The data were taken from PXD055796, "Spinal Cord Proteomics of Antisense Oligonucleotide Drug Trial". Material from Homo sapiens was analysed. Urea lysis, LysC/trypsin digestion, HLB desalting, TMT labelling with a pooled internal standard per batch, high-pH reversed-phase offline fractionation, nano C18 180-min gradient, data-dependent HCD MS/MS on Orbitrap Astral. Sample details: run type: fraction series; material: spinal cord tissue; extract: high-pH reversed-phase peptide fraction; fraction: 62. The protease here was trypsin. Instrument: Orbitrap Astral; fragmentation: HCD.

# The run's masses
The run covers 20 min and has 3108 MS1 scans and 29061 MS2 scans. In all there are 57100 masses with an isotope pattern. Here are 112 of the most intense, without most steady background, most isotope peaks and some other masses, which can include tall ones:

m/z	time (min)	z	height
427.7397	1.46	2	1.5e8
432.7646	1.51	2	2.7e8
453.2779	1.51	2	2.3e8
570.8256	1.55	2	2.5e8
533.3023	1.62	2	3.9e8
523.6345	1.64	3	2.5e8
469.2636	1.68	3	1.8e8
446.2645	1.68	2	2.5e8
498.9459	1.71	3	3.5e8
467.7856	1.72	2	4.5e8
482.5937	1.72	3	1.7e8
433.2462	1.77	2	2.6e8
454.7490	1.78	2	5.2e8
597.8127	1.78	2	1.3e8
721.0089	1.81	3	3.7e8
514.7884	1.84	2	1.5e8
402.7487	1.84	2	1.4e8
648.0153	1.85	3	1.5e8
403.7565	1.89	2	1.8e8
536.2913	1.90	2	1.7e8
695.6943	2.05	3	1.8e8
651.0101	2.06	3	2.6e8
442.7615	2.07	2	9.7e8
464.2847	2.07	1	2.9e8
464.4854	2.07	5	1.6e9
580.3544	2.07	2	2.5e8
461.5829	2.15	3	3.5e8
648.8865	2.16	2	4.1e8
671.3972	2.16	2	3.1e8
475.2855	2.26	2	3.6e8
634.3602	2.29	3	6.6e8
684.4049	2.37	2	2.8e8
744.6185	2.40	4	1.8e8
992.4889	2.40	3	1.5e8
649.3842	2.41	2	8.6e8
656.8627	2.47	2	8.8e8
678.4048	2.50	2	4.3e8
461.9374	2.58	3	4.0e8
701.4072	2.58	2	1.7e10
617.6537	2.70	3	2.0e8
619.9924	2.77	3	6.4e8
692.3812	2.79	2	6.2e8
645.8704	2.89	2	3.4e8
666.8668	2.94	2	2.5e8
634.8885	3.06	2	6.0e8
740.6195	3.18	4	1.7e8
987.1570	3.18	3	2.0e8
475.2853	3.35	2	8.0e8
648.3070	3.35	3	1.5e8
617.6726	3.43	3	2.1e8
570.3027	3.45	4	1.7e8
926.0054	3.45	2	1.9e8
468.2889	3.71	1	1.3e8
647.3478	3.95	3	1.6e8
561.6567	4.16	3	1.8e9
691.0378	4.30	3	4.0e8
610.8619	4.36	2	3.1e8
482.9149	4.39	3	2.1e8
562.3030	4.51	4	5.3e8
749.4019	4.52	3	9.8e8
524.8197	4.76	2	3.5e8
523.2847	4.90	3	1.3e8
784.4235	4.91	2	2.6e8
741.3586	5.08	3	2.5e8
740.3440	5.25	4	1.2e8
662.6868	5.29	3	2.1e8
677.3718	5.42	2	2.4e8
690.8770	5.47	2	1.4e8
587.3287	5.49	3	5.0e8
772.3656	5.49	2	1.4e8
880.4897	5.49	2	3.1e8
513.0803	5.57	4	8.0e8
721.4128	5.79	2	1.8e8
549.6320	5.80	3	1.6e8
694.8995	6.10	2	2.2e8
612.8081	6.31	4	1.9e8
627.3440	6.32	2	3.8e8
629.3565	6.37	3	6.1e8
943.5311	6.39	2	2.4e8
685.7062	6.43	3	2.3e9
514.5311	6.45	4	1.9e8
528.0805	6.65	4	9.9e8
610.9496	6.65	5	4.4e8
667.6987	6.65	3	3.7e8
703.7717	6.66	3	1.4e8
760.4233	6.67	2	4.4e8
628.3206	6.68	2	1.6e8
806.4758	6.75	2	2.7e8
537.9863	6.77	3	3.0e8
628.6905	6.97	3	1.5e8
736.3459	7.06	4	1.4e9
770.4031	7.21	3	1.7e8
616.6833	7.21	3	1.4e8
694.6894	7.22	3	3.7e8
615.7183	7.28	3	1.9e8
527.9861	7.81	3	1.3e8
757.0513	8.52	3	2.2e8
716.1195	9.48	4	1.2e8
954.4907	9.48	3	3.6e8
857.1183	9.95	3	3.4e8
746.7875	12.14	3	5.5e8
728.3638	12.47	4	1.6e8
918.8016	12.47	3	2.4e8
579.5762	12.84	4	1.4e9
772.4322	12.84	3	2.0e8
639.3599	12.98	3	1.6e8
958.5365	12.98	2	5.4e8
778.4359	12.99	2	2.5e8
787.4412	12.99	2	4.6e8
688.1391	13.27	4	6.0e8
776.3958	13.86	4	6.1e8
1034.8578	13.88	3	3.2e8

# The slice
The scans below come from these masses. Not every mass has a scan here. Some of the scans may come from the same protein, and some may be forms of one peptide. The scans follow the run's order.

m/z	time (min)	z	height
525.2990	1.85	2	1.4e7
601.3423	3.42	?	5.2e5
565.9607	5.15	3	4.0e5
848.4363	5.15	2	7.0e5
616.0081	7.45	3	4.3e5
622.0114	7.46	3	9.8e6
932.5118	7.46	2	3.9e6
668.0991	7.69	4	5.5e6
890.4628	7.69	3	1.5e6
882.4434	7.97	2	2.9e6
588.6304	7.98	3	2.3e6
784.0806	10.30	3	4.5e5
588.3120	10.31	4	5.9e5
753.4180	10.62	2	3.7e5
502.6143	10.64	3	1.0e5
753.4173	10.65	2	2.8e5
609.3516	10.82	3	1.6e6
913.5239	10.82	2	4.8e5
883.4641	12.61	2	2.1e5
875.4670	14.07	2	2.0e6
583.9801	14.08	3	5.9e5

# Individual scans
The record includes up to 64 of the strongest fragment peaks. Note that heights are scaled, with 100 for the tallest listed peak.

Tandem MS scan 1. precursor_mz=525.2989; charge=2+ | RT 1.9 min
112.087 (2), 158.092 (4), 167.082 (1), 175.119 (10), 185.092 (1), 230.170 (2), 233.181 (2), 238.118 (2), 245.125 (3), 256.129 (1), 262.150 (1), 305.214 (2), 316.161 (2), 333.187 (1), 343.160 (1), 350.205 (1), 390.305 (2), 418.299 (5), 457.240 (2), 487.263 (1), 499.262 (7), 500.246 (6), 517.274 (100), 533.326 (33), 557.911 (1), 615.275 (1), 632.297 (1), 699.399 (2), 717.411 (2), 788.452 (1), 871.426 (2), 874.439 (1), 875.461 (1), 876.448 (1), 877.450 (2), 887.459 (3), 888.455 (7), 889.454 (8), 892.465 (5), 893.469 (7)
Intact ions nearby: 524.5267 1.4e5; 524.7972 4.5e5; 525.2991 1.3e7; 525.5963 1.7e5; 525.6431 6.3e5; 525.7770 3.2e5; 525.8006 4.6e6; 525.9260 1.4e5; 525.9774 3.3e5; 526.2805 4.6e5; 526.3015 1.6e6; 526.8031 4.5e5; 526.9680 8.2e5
ID: [+304.2071]-IDPSASR
Chance of being right: 0.99
Protein: Dual specificity mitogen-activated protein kinase kinase 4 (MAP2K4, P45985)
Explained peaks: 112.087 = imm R-NH3, 158.092 = y1-NH3, 167.082 = internal PS-H2O, 175.119 = y1, 185.092 = internal PS, 238.118 = internal PSA-H2O, 245.125 = y2-NH3, 256.129 = internal PSA, 262.150 = y2, 305.214 = whole tag, 316.161 = y3-NH3, 333.187 = y3, 343.160 = internal PSAS, 390.305 = a1, 418.299 = b1, 499.262 = y5-H2O, 500.246 = y5-NH3, 517.274 = y5, 533.326 = b2, 615.275 = y6-NH3, 632.297 = y6, 699.399 = b4-H2O, 717.411 = b4, 788.452 = b5

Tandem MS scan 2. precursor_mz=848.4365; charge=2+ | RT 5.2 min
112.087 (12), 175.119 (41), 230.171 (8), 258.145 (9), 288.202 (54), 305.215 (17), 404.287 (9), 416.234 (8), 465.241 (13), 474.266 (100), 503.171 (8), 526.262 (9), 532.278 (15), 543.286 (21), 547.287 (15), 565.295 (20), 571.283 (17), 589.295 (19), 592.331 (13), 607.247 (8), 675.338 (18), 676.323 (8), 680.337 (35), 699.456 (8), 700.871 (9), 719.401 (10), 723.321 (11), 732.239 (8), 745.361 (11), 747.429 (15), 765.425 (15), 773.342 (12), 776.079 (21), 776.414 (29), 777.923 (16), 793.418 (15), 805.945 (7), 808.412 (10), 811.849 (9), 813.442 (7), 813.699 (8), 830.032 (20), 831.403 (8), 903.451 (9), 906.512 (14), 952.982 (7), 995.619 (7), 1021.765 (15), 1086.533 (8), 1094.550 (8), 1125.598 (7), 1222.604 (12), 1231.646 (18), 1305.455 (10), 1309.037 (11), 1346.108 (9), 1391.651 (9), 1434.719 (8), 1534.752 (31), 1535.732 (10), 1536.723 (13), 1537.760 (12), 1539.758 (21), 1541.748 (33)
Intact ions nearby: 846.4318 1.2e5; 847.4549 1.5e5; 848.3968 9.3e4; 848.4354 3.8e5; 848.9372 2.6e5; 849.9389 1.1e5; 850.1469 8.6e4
ID: [+304.2071]-C[+57.0215]TNILNSN[+0.9840]GELR
Chance of being right: 0.99
Protein: Plasma membrane calcium-transporting ATPase 3 (ATP2B3, Q16720)
Explained peaks: 112.087 = imm R-NH3, 175.119 = y1, 288.202 = y2, 305.215 = whole tag, 465.241 = b1, 474.266 = y4, 571.283 = y5-H2O, 589.295 = y5, 676.323 = y6, 680.337 = b3, 765.425 = a4, 773.342 = y7-NH3, 793.418 = b4, 903.451 = y8, 906.512 = b5, 1222.604 = b8, 1231.646 = y11, 1391.651 = b10-NH3

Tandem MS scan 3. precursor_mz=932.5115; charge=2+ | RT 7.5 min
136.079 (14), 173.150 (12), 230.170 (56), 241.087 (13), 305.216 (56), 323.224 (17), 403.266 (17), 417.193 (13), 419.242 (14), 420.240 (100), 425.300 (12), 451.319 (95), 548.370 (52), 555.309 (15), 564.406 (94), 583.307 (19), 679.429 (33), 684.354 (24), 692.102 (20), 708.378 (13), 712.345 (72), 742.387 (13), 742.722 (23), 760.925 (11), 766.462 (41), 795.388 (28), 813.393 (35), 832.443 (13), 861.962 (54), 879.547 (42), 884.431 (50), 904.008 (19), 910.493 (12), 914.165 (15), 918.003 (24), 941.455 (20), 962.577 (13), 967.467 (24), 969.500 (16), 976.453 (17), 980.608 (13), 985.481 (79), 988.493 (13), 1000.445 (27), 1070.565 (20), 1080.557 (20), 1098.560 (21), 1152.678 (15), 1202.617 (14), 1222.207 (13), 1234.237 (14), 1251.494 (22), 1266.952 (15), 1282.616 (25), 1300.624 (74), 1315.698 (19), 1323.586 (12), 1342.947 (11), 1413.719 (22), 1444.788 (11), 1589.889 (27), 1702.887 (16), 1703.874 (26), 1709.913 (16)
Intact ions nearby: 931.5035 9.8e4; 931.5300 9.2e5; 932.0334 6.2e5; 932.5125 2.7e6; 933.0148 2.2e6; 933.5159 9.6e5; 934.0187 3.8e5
ID: [+304.2071]-DYETATLSDIK[+304.2071]
Chance of being right: 0.99
Protein: Alpha-actinin-4 (ACTN4, O43707)
Explained peaks: 136.079 = imm Y, 305.216 = whole tag, 420.240 = b1, 451.319 = y1, 555.309 = a2, 564.406 = y2, 583.307 = b2, 679.429 = y3, 684.354 = a3, 712.345 = b3, 766.462 = y4, 795.388 = b4-H2O, 813.393 = b4, 879.547 = y5, 884.431 = b5, 962.577 = y6-H2O, 967.467 = b6-H2O, 980.608 = y6, 985.481 = b6, 1070.565 = a7, 1080.557 = b7-H2O, 1098.560 = b7, 1152.678 = y8, 1282.616 = b9-H2O, 1300.624 = b9, 1413.719 = b10, 1444.788 = y10

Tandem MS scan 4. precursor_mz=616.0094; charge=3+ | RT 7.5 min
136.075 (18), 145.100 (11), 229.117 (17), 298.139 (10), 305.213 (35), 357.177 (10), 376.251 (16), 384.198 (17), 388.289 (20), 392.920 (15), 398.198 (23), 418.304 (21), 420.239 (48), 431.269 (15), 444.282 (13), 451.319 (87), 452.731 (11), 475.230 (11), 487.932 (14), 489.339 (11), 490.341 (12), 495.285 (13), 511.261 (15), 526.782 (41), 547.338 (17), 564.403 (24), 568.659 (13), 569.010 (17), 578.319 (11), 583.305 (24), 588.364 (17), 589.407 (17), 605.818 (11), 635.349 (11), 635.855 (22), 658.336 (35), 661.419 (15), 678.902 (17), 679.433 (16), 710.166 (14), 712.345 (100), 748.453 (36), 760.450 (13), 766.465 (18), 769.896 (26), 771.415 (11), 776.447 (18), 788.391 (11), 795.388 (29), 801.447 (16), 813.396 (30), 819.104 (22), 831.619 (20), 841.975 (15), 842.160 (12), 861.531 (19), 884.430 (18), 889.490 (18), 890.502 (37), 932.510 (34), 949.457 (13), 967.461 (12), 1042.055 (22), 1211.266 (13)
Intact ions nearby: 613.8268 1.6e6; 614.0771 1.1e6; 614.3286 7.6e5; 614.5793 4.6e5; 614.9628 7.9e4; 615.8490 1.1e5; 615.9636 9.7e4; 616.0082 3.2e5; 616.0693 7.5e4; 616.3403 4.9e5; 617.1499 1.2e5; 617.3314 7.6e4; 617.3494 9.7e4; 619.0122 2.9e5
ID: [+304.2071]-DYETAT[-18.0106]LSDIK[+304.2071]
Chance of being right: 0.45
Runners-up: [+304.2071]-DYETATLS[-18.0106]DIK[+304.2071] (0.25); [+304.2071]-DYETATLSD[-18.0106]IK[+304.2071] (0.15)
The fragments leave the site open.
Protein: Alpha-actinin-4 (ACTN4, O43707)
Explained peaks for the first candidate: 136.075 = imm Y, 305.213 = whole tag, 420.239 = b1, 431.269 = y5-H2O 2+, 451.319 = y1, 564.403 = y2, 583.305 = b2, 661.419 = y3-H2O, 679.433 = y3, 712.345 = b3, 748.453 = y4-H2O, 766.465 = y4, 795.388 = b4-H2O, 813.396 = b4, 861.531 = y5-H2O, 884.430 = b5, 949.457 = b6-H2O, 967.461 = b6

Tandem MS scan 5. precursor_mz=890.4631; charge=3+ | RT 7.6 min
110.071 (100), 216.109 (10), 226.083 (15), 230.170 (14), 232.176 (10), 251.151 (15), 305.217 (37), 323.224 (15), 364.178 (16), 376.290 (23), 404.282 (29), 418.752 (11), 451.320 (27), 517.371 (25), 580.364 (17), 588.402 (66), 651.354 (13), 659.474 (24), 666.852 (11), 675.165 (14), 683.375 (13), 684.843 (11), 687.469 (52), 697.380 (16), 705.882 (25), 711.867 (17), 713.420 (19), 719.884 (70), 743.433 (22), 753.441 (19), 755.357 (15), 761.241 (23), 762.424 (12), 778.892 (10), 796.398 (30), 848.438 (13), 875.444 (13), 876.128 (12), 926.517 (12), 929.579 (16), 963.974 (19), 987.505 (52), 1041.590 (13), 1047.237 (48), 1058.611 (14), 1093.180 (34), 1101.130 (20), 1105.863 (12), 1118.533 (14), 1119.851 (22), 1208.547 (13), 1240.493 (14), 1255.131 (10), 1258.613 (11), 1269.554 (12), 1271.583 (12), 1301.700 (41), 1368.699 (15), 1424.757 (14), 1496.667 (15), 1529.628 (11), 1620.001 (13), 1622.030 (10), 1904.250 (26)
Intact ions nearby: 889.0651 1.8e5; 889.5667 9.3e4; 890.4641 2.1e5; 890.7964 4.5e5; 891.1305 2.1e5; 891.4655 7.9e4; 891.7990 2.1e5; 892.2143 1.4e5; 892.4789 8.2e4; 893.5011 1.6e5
ID: [+304.2071]-VLAVNQENEHLMEDYEK[+304.2071]
Chance of being right: 0.99
Protein: Alpha-actinin-4 (ACTN4, O43707)
Explained peaks: 110.071 = imm H, 251.151 = internal HL, 305.217 = whole tag, 376.290 = a1, 404.282 = b1, 451.320 = y1, 517.371 = b2, 580.364 = y2, 588.402 = b3, 659.474 = a4, 684.843 = y8 2+, 687.469 = b4, 719.884 = b10 2+, 743.433 = y3, 929.579 = b6, 963.974 = b14 2+, 987.505 = y5, 1041.590 = b7-NH3, 1058.611 = b7, 1118.533 = y6, 1301.700 = b9, 1368.699 = y8

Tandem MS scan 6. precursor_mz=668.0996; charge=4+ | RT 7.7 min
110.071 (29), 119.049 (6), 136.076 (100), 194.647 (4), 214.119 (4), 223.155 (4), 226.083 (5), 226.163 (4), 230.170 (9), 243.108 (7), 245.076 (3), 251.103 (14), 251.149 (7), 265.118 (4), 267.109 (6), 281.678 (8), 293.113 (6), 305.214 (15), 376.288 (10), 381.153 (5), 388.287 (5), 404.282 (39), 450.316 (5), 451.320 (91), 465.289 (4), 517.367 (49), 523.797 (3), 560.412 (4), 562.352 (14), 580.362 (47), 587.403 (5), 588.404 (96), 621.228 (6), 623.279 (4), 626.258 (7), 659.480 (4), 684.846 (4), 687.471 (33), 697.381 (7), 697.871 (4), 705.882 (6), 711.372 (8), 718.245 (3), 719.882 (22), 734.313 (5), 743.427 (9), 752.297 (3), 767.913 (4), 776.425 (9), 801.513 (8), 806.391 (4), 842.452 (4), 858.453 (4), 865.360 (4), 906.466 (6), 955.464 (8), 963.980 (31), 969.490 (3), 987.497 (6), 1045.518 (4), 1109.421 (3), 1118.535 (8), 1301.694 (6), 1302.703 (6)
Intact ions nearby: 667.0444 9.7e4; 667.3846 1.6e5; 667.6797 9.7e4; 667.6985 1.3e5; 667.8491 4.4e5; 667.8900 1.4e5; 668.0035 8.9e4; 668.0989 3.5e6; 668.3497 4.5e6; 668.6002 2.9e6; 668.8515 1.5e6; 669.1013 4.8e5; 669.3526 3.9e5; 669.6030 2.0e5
The same neutral mass as scan 5, in a different charge state and at about the same time. The peaks in common include that scan's b10 2+, b14 2+, y1, y2, y3, y5, y6 and y8 2+.
ID: [+304.2071]-VLAVNQENEHLMEDYEK[+304.2071]
Chance of being right: 0.99
Protein: Alpha-actinin-4 (ACTN4, O43707)
Explained peaks: 110.071 = imm H, 136.076 = imm Y, 214.119 = internal VN, 223.155 = internal HL-CO, 226.163 = y1 2+, 243.108 = internal NQ, 245.076 = internal ED, 251.149 = internal HL, 265.118 = internal YE-CO, 267.109 = internal EH, 281.678 = y2-H2O 2+, 293.113 = internal YE, 305.214 = whole tag, 376.288 = a1, 381.153 = internal NEH, 404.282 = b1, 451.320 = y1, 517.367 = b2, 560.412 = a3, 562.352 = y2-H2O, 580.362 = y2, 588.404 = b3, 659.480 = a4, 684.846 = y8 2+, 687.471 = b4, 711.372 = b10-NH3 2+, 719.882 = b10 2+, 743.427 = y3, 767.913 = b11-NH3 2+, 776.425 = b11 2+, 801.513 = b5, 806.391 = y10 2+, 858.453 = y4, 906.466 = b13 2+, 955.464 = b14-NH3 2+, 963.980 = b14 2+, 969.490 = y5-H2O, 987.497 = y5, 1045.518 = b15 2+, 1118.535 = y6, 1301.694 = b9, 1302.703 = b9 isotope

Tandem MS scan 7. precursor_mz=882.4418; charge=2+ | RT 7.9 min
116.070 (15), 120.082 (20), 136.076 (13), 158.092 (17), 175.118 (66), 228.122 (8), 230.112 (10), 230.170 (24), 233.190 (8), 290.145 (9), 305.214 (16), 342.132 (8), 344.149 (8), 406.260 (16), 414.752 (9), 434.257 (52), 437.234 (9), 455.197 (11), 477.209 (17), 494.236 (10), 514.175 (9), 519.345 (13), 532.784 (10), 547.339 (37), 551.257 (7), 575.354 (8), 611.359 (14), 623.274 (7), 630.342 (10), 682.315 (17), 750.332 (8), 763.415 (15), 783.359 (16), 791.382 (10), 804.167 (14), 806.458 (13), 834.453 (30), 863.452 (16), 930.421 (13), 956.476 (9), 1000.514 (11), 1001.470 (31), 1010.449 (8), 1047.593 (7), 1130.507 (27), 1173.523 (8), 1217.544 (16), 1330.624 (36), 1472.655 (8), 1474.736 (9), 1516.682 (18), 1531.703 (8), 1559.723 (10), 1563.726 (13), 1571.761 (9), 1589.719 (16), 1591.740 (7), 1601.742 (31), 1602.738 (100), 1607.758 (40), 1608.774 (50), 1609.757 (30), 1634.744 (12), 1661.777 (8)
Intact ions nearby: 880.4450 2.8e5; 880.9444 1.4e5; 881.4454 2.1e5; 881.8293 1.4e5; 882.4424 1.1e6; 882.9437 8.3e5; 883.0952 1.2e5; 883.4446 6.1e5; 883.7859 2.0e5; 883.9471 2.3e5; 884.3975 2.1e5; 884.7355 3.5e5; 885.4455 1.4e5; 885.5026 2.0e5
ID: [+304.2071]-EISEAFTSTGFDR
Chance of being right: 0.99
Protein: Bcl-2-like protein 13 (BCL2L13, Q9BXK5)
Explained peaks: 120.082 = imm F, 158.092 = y1-NH3, 175.118 = y1, 290.145 = y2, 305.214 = whole tag, 406.260 = a1, 434.257 = b1, 477.209 = y4-NH3, 494.236 = y4, 519.345 = a2, 547.339 = b2, 682.315 = y6, 763.415 = b4, 783.359 = y7, 806.458 = a5, 834.453 = b5, 930.421 = y8, 1001.470 = y9, 1130.507 = y10, 1217.544 = y11, 1330.624 = y12, 1474.736 = b11, 1571.761 = b12-H2O

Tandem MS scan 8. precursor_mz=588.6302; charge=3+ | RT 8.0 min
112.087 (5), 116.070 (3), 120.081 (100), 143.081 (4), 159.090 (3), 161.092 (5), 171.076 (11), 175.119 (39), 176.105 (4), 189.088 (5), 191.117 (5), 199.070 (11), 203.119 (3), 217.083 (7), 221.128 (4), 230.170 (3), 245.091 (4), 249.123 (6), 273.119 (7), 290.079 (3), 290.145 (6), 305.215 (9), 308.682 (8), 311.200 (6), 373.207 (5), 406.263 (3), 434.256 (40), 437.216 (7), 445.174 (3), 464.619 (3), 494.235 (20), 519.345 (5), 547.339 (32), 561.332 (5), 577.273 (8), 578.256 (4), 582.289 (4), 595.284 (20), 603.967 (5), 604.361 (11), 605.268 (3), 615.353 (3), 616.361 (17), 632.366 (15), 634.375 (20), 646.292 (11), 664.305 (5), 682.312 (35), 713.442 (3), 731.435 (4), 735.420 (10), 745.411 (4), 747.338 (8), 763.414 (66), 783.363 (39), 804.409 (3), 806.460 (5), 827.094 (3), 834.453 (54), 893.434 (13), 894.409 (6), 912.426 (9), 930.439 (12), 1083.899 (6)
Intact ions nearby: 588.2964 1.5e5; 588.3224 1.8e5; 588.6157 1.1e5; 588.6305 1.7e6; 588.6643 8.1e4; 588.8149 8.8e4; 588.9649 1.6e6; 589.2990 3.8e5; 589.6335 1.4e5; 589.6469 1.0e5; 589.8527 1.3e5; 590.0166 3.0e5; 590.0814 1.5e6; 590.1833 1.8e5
Same neutral mass as scan 7, at another charge and at about the same time. Shared peaks include scan 7's b4, b5, y1, y2, y4, y6, y7 and y8.
ID: [+304.2071]-EISEAFTSTGFDR
Chance of being right: 0.99
Protein: Bcl-2-like protein 13 (BCL2L13, Q9BXK5)
Explained peaks: 112.087 = imm R-NH3, 120.081 = imm F, 161.092 = internal TS-CO, 171.076 = internal TS-H2O, 175.119 = y1, 189.088 = internal TS, 199.070 = internal SE-H2O, 217.083 = internal SE, 221.128 = internal FT-CO, 249.123 = internal FT, 273.119 = y2-NH3, 290.145 = y2, 305.215 = whole tag, 406.263 = a1, 434.256 = b1, 437.216 = y3, 494.235 = y4, 519.345 = a2, 547.339 = b2, 577.273 = y5-H2O, 578.256 = y5-NH3, 595.284 = y5, 616.361 = b3-H2O, 634.375 = b3, 664.305 = y6-H2O, 682.312 = y6, 735.420 = a4, 745.411 = b4-H2O, 763.414 = b4, 783.363 = y7, 806.460 = a5, 834.453 = b5, 912.426 = y8-H2O, 930.439 = y8

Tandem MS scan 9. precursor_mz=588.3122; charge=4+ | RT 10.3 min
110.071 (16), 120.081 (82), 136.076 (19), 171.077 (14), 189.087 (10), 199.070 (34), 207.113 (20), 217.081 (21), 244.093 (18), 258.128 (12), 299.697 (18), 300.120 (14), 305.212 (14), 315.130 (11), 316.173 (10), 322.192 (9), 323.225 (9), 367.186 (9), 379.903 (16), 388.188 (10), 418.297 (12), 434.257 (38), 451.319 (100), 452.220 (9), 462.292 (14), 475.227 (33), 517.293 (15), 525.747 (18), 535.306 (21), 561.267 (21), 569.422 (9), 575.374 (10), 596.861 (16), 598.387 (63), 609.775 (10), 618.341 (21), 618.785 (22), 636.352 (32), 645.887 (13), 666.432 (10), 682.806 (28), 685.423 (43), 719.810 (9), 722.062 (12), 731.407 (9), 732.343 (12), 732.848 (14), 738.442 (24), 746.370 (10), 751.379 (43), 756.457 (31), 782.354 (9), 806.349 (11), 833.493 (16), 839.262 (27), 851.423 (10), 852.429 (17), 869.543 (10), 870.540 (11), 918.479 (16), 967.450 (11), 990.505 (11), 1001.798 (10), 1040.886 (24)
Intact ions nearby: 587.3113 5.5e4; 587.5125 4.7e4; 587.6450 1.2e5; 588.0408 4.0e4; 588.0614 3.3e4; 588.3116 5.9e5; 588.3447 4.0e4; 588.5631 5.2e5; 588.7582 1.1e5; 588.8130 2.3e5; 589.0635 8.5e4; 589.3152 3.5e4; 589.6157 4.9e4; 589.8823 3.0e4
ID: [+304.2071]-ETTDTDTADQVIASFK[+304.2071]
Chance of being right: 0.99
Protein: Alpha-actinin-4 (ACTN4, O43707)
Explained peaks: 120.081 = imm F, 189.087 = internal TD-CO, 199.070 = internal TD-H2O, 217.081 = internal TD, 244.093 = internal DQ, 299.697 = y2 2+, 305.212 = whole tag, 315.130 = internal ADQ, 434.257 = b1, 451.319 = y1, 517.293 = b2-H2O, 535.306 = b2, 598.387 = y2, 618.341 = b3-H2O, 636.352 = b3, 685.423 = y3, 738.442 = y4-H2O, 751.379 = b4, 756.457 = y4, 852.429 = b5, 869.543 = y5, 870.540 = y5 isotope, 967.450 = b6

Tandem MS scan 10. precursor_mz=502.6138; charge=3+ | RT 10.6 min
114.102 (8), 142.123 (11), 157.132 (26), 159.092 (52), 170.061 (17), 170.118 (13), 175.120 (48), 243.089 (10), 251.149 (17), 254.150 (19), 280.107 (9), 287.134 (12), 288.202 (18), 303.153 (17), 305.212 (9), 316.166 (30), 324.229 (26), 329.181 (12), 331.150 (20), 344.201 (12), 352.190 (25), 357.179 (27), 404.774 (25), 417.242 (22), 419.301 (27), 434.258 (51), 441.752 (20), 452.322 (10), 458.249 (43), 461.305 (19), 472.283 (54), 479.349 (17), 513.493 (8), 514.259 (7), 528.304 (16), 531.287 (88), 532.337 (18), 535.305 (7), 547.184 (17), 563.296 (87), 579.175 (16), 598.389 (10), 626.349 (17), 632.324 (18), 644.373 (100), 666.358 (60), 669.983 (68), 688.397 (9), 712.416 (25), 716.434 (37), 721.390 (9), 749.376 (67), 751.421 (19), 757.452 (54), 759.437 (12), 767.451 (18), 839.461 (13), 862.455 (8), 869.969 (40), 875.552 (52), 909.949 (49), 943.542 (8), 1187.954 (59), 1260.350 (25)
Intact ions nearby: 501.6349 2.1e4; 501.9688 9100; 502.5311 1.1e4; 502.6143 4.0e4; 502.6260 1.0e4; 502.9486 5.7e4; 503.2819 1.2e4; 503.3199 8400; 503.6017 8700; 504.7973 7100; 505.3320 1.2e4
ID: [+304.2071]-EEWLLNEIR
Chance of being right: 0.99
Protein: Alpha-actinin-4 (ACTN4, O43707) (or a close relative)
Explained peaks: 159.092 = imm W, 175.120 = y1, 288.202 = y2, 305.212 = whole tag, 417.242 = y3, 434.258 = b1, 514.259 = y4-NH3, 531.287 = y4, 535.305 = a2, 563.296 = b2, 644.373 = y5, 721.390 = a3, 749.376 = b3, 757.452 = y6, 862.455 = b4, 943.542 = y7

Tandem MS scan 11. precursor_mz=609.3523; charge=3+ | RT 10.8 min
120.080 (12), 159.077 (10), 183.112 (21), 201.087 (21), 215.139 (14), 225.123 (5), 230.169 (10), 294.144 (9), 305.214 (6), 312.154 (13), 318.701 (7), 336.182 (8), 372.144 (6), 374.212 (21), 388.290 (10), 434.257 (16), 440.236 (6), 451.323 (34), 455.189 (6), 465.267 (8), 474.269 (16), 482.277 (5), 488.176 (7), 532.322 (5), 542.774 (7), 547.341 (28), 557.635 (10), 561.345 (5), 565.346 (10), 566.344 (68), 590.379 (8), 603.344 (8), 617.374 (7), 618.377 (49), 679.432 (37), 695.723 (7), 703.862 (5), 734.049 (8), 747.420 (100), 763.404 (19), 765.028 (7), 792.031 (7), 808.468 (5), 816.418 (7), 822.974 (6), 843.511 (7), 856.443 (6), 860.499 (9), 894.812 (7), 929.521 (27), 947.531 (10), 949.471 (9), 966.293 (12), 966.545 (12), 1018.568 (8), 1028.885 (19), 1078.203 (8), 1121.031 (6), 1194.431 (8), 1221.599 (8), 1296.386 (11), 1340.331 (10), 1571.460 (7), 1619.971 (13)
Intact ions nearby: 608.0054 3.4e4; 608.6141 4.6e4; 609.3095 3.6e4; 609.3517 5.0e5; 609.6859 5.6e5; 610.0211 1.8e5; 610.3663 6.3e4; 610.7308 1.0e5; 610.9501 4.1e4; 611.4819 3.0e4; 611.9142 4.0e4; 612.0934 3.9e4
ID: [+304.2071]-ELAELSAELDK[+304.2071]
Chance of being right: 0.99
Protein: Vinexin (SORBS3, O60504)
Explained peaks: 159.077 = internal SA, 201.087 = internal AE, 305.214 = whole tag, 434.257 = b1, 451.323 = y1, 547.341 = b2, 566.344 = y2, 590.379 = a3, 603.344 = precursor-H2O 3+, 618.377 = b3, 679.432 = y3, 747.420 = b4, 808.468 = y4, 860.499 = b5, 929.521 = b6-H2O, 947.531 = b6, 966.545 = y6, 1018.568 = b7

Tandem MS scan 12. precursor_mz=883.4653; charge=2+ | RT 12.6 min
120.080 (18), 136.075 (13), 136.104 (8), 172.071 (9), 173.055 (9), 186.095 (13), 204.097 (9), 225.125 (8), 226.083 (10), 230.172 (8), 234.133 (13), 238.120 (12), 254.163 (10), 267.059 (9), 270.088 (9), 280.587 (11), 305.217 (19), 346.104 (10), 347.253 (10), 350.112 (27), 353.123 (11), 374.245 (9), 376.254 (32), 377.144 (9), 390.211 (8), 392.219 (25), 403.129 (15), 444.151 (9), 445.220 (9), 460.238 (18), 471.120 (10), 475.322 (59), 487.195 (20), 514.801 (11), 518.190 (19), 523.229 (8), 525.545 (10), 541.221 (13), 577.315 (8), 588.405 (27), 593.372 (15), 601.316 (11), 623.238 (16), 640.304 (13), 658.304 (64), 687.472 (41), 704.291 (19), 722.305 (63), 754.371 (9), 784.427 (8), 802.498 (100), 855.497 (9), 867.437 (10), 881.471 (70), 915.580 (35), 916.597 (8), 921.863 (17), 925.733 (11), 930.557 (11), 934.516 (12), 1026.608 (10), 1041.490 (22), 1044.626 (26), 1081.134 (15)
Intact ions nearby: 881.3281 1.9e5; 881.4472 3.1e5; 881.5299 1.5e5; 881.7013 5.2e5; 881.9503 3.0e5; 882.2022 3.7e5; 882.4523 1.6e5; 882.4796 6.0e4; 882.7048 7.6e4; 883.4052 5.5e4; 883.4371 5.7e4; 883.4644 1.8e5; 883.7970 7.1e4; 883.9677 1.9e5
ID: [+304.2071]-AVLVDLEP[+15.9949]GTMDSV
Chance of being right: 0.75
Runners-up: [+304.2071]-AVLVDLEPGTM[+15.9949]DSV (0.25)
The fragments leave the site open.
Protein: Tubulin beta-4B chain (TUBB4B, P68371) (or a close relative)
Explained peaks for the first candidate: 305.217 = whole tag, 376.254 = b1, 475.322 = b2, 518.190 = internal P[+15.9949]GTMD, 588.405 = b3, 687.472 = b4, 704.291 = y7-H2O, 722.305 = y7, 802.498 = b5, 915.580 = b6, 1026.608 = b7-H2O, 1044.626 = b7

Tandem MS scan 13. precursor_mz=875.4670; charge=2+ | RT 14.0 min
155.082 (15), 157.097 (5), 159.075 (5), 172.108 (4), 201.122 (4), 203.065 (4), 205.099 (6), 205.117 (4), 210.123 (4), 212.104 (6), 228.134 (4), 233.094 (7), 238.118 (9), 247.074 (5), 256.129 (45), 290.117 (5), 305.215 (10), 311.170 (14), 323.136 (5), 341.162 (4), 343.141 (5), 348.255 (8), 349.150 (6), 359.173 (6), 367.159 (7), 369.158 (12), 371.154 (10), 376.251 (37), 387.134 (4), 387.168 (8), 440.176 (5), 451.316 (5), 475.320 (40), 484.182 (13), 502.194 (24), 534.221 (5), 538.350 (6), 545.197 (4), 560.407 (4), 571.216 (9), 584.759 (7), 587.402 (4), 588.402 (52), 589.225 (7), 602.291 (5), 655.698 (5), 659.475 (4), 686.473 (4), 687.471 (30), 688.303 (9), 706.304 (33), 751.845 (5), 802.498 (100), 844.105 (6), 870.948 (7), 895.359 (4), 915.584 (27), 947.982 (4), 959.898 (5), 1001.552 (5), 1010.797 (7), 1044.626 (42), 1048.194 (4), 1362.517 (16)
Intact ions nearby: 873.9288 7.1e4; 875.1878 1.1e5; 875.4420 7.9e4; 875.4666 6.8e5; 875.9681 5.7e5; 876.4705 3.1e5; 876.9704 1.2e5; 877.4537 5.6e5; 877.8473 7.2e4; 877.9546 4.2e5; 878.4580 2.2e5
ID: [+304.2071]-AVLVDLEPGTMDSV
Chance of being right: 0.99
Protein: Tubulin beta-4B chain (TUBB4B, P68371) (or a close relative)
Explained peaks: 155.082 = internal PG, 159.075 = internal GT, 203.065 = internal DS, 205.099 = internal TM-CO, 205.117 = y2, 233.094 = internal TM, 238.118 = internal PGT-H2O, 247.074 = internal MD, 256.129 = internal PGT, 290.117 = internal GTM, 305.215 = whole tag, 348.255 = a1, 376.251 = b1, 387.168 = internal PGTM, 475.320 = b2, 502.194 = internal PGTMD, 534.221 = y5-H2O, 560.407 = a3, 588.402 = b3, 589.225 = internal PGTMDS, 659.475 = a4, 687.471 = b4, 688.303 = y7-H2O, 706.304 = y7, 802.498 = b5, 915.584 = b6, 1044.626 = b7

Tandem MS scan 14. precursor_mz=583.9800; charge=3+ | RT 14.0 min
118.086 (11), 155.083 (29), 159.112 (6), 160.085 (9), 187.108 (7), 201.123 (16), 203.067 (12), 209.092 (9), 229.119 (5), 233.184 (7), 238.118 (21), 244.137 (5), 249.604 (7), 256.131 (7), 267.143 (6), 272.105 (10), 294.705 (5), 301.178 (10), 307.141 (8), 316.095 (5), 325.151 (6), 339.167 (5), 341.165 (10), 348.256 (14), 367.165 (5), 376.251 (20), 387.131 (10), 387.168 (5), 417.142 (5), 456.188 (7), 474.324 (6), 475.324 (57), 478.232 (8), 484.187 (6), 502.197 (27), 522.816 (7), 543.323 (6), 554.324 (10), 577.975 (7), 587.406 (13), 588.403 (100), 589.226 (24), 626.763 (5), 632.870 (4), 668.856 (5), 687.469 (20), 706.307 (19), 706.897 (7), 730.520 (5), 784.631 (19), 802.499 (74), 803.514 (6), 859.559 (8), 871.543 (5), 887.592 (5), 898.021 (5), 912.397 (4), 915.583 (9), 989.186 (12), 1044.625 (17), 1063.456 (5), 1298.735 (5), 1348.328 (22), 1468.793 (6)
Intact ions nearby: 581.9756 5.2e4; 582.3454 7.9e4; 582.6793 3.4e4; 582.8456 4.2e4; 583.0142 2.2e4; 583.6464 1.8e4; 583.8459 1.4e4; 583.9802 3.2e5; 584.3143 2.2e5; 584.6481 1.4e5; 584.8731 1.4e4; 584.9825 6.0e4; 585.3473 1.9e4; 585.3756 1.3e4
The same neutral mass as scan 13, in a different charge state and at about the same time. The peaks in common include scan 13's b1, b2, b3, b4, b5, b6, b7 and y7.
ID: [+304.2071]-AVLVDLEPGTMDSV
Chance of being right: 0.99
Protein: Tubulin beta-4B chain (TUBB4B, P68371) (or a close relative)
Explained peaks: 118.086 = y1, 155.083 = internal PG, 187.108 = y2-H2O, 201.123 = internal DL-CO, 203.067 = internal DS, 229.119 = internal DL, 238.118 = internal PGT-H2O, 256.131 = internal PGT, 348.256 = a1, 376.251 = b1, 387.168 = internal PGTM, 475.324 = b2, 502.197 = internal PGTMD, 577.975 = precursor-H2O 3+, 588.403 = b3, 589.226 = internal PGTMDS, 687.469 = b4, 706.307 = y7, 802.499 = b5, 887.592 = a6, 915.583 = b6, 1044.625 = b7, 1063.456 = y10

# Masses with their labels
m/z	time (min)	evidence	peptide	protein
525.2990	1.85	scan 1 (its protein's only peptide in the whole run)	[+304.2071]-IDPSASR	MAP2K4 (rests on one peptide)
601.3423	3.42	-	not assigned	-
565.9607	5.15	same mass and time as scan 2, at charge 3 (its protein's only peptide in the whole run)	[+304.2071]-C[+57.0215]TNILNSN[+0.9840]GELR	ATP2B3 (rests on one peptide)
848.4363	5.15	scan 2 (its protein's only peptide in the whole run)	[+304.2071]-C[+57.0215]TNILNSN[+0.9840]GELR	ATP2B3 (rests on one peptide)
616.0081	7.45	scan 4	[+304.2071]-DYETAT[-18.0106]LSDIK[+304.2071] (site uncertain)	ACTN4
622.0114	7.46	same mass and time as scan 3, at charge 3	[+304.2071]-DYETATLSDIK[+304.2071]	ACTN4
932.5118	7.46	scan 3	[+304.2071]-DYETATLSDIK[+304.2071]	ACTN4
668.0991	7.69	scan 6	[+304.2071]-VLAVNQENEHLMEDYEK[+304.2071]	ACTN4
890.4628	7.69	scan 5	[+304.2071]-VLAVNQENEHLMEDYEK[+304.2071]	ACTN4
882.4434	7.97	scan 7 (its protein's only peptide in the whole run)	[+304.2071]-EISEAFTSTGFDR	BCL2L13 (rests on one peptide)
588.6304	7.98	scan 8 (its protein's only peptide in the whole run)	[+304.2071]-EISEAFTSTGFDR	BCL2L13 (rests on one peptide)
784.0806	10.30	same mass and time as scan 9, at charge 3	[+304.2071]-ETTDTDTADQVIASFK[+304.2071]	ACTN4
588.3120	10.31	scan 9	[+304.2071]-ETTDTDTADQVIASFK[+304.2071]	ACTN4
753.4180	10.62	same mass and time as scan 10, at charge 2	[+304.2071]-EEWLLNEIR	ACTN4 (or a close relative)
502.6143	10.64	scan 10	[+304.2071]-EEWLLNEIR	ACTN4 (or a close relative)
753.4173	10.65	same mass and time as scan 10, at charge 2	[+304.2071]-EEWLLNEIR	ACTN4 (or a close relative)
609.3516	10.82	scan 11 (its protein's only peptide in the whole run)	[+304.2071]-ELAELSAELDK[+304.2071]	SORBS3 (rests on one peptide)
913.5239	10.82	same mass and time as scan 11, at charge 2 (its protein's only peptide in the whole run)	[+304.2071]-ELAELSAELDK[+304.2071]	SORBS3 (rests on one peptide)
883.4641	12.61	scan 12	[+304.2071]-AVLVDLEP[+15.9949]GTMDSV (site uncertain)	TUBB4B (or a close relative)
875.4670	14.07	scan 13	[+304.2071]-AVLVDLEPGTMDSV	TUBB4B (or a close relative)
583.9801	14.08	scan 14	[+304.2071]-AVLVDLEPGTMDSV	TUBB4B (or a close relative)

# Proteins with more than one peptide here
- Scans 3, 4, 5, 6, 9 and 10: 4 peptides of Alpha-actinin-4 (ACTN4, O43707). These scans cover residues 284-300, 398-406, 440-450 and 838-853 of its 911 residues. 1 of the peptides could also come from a close relative.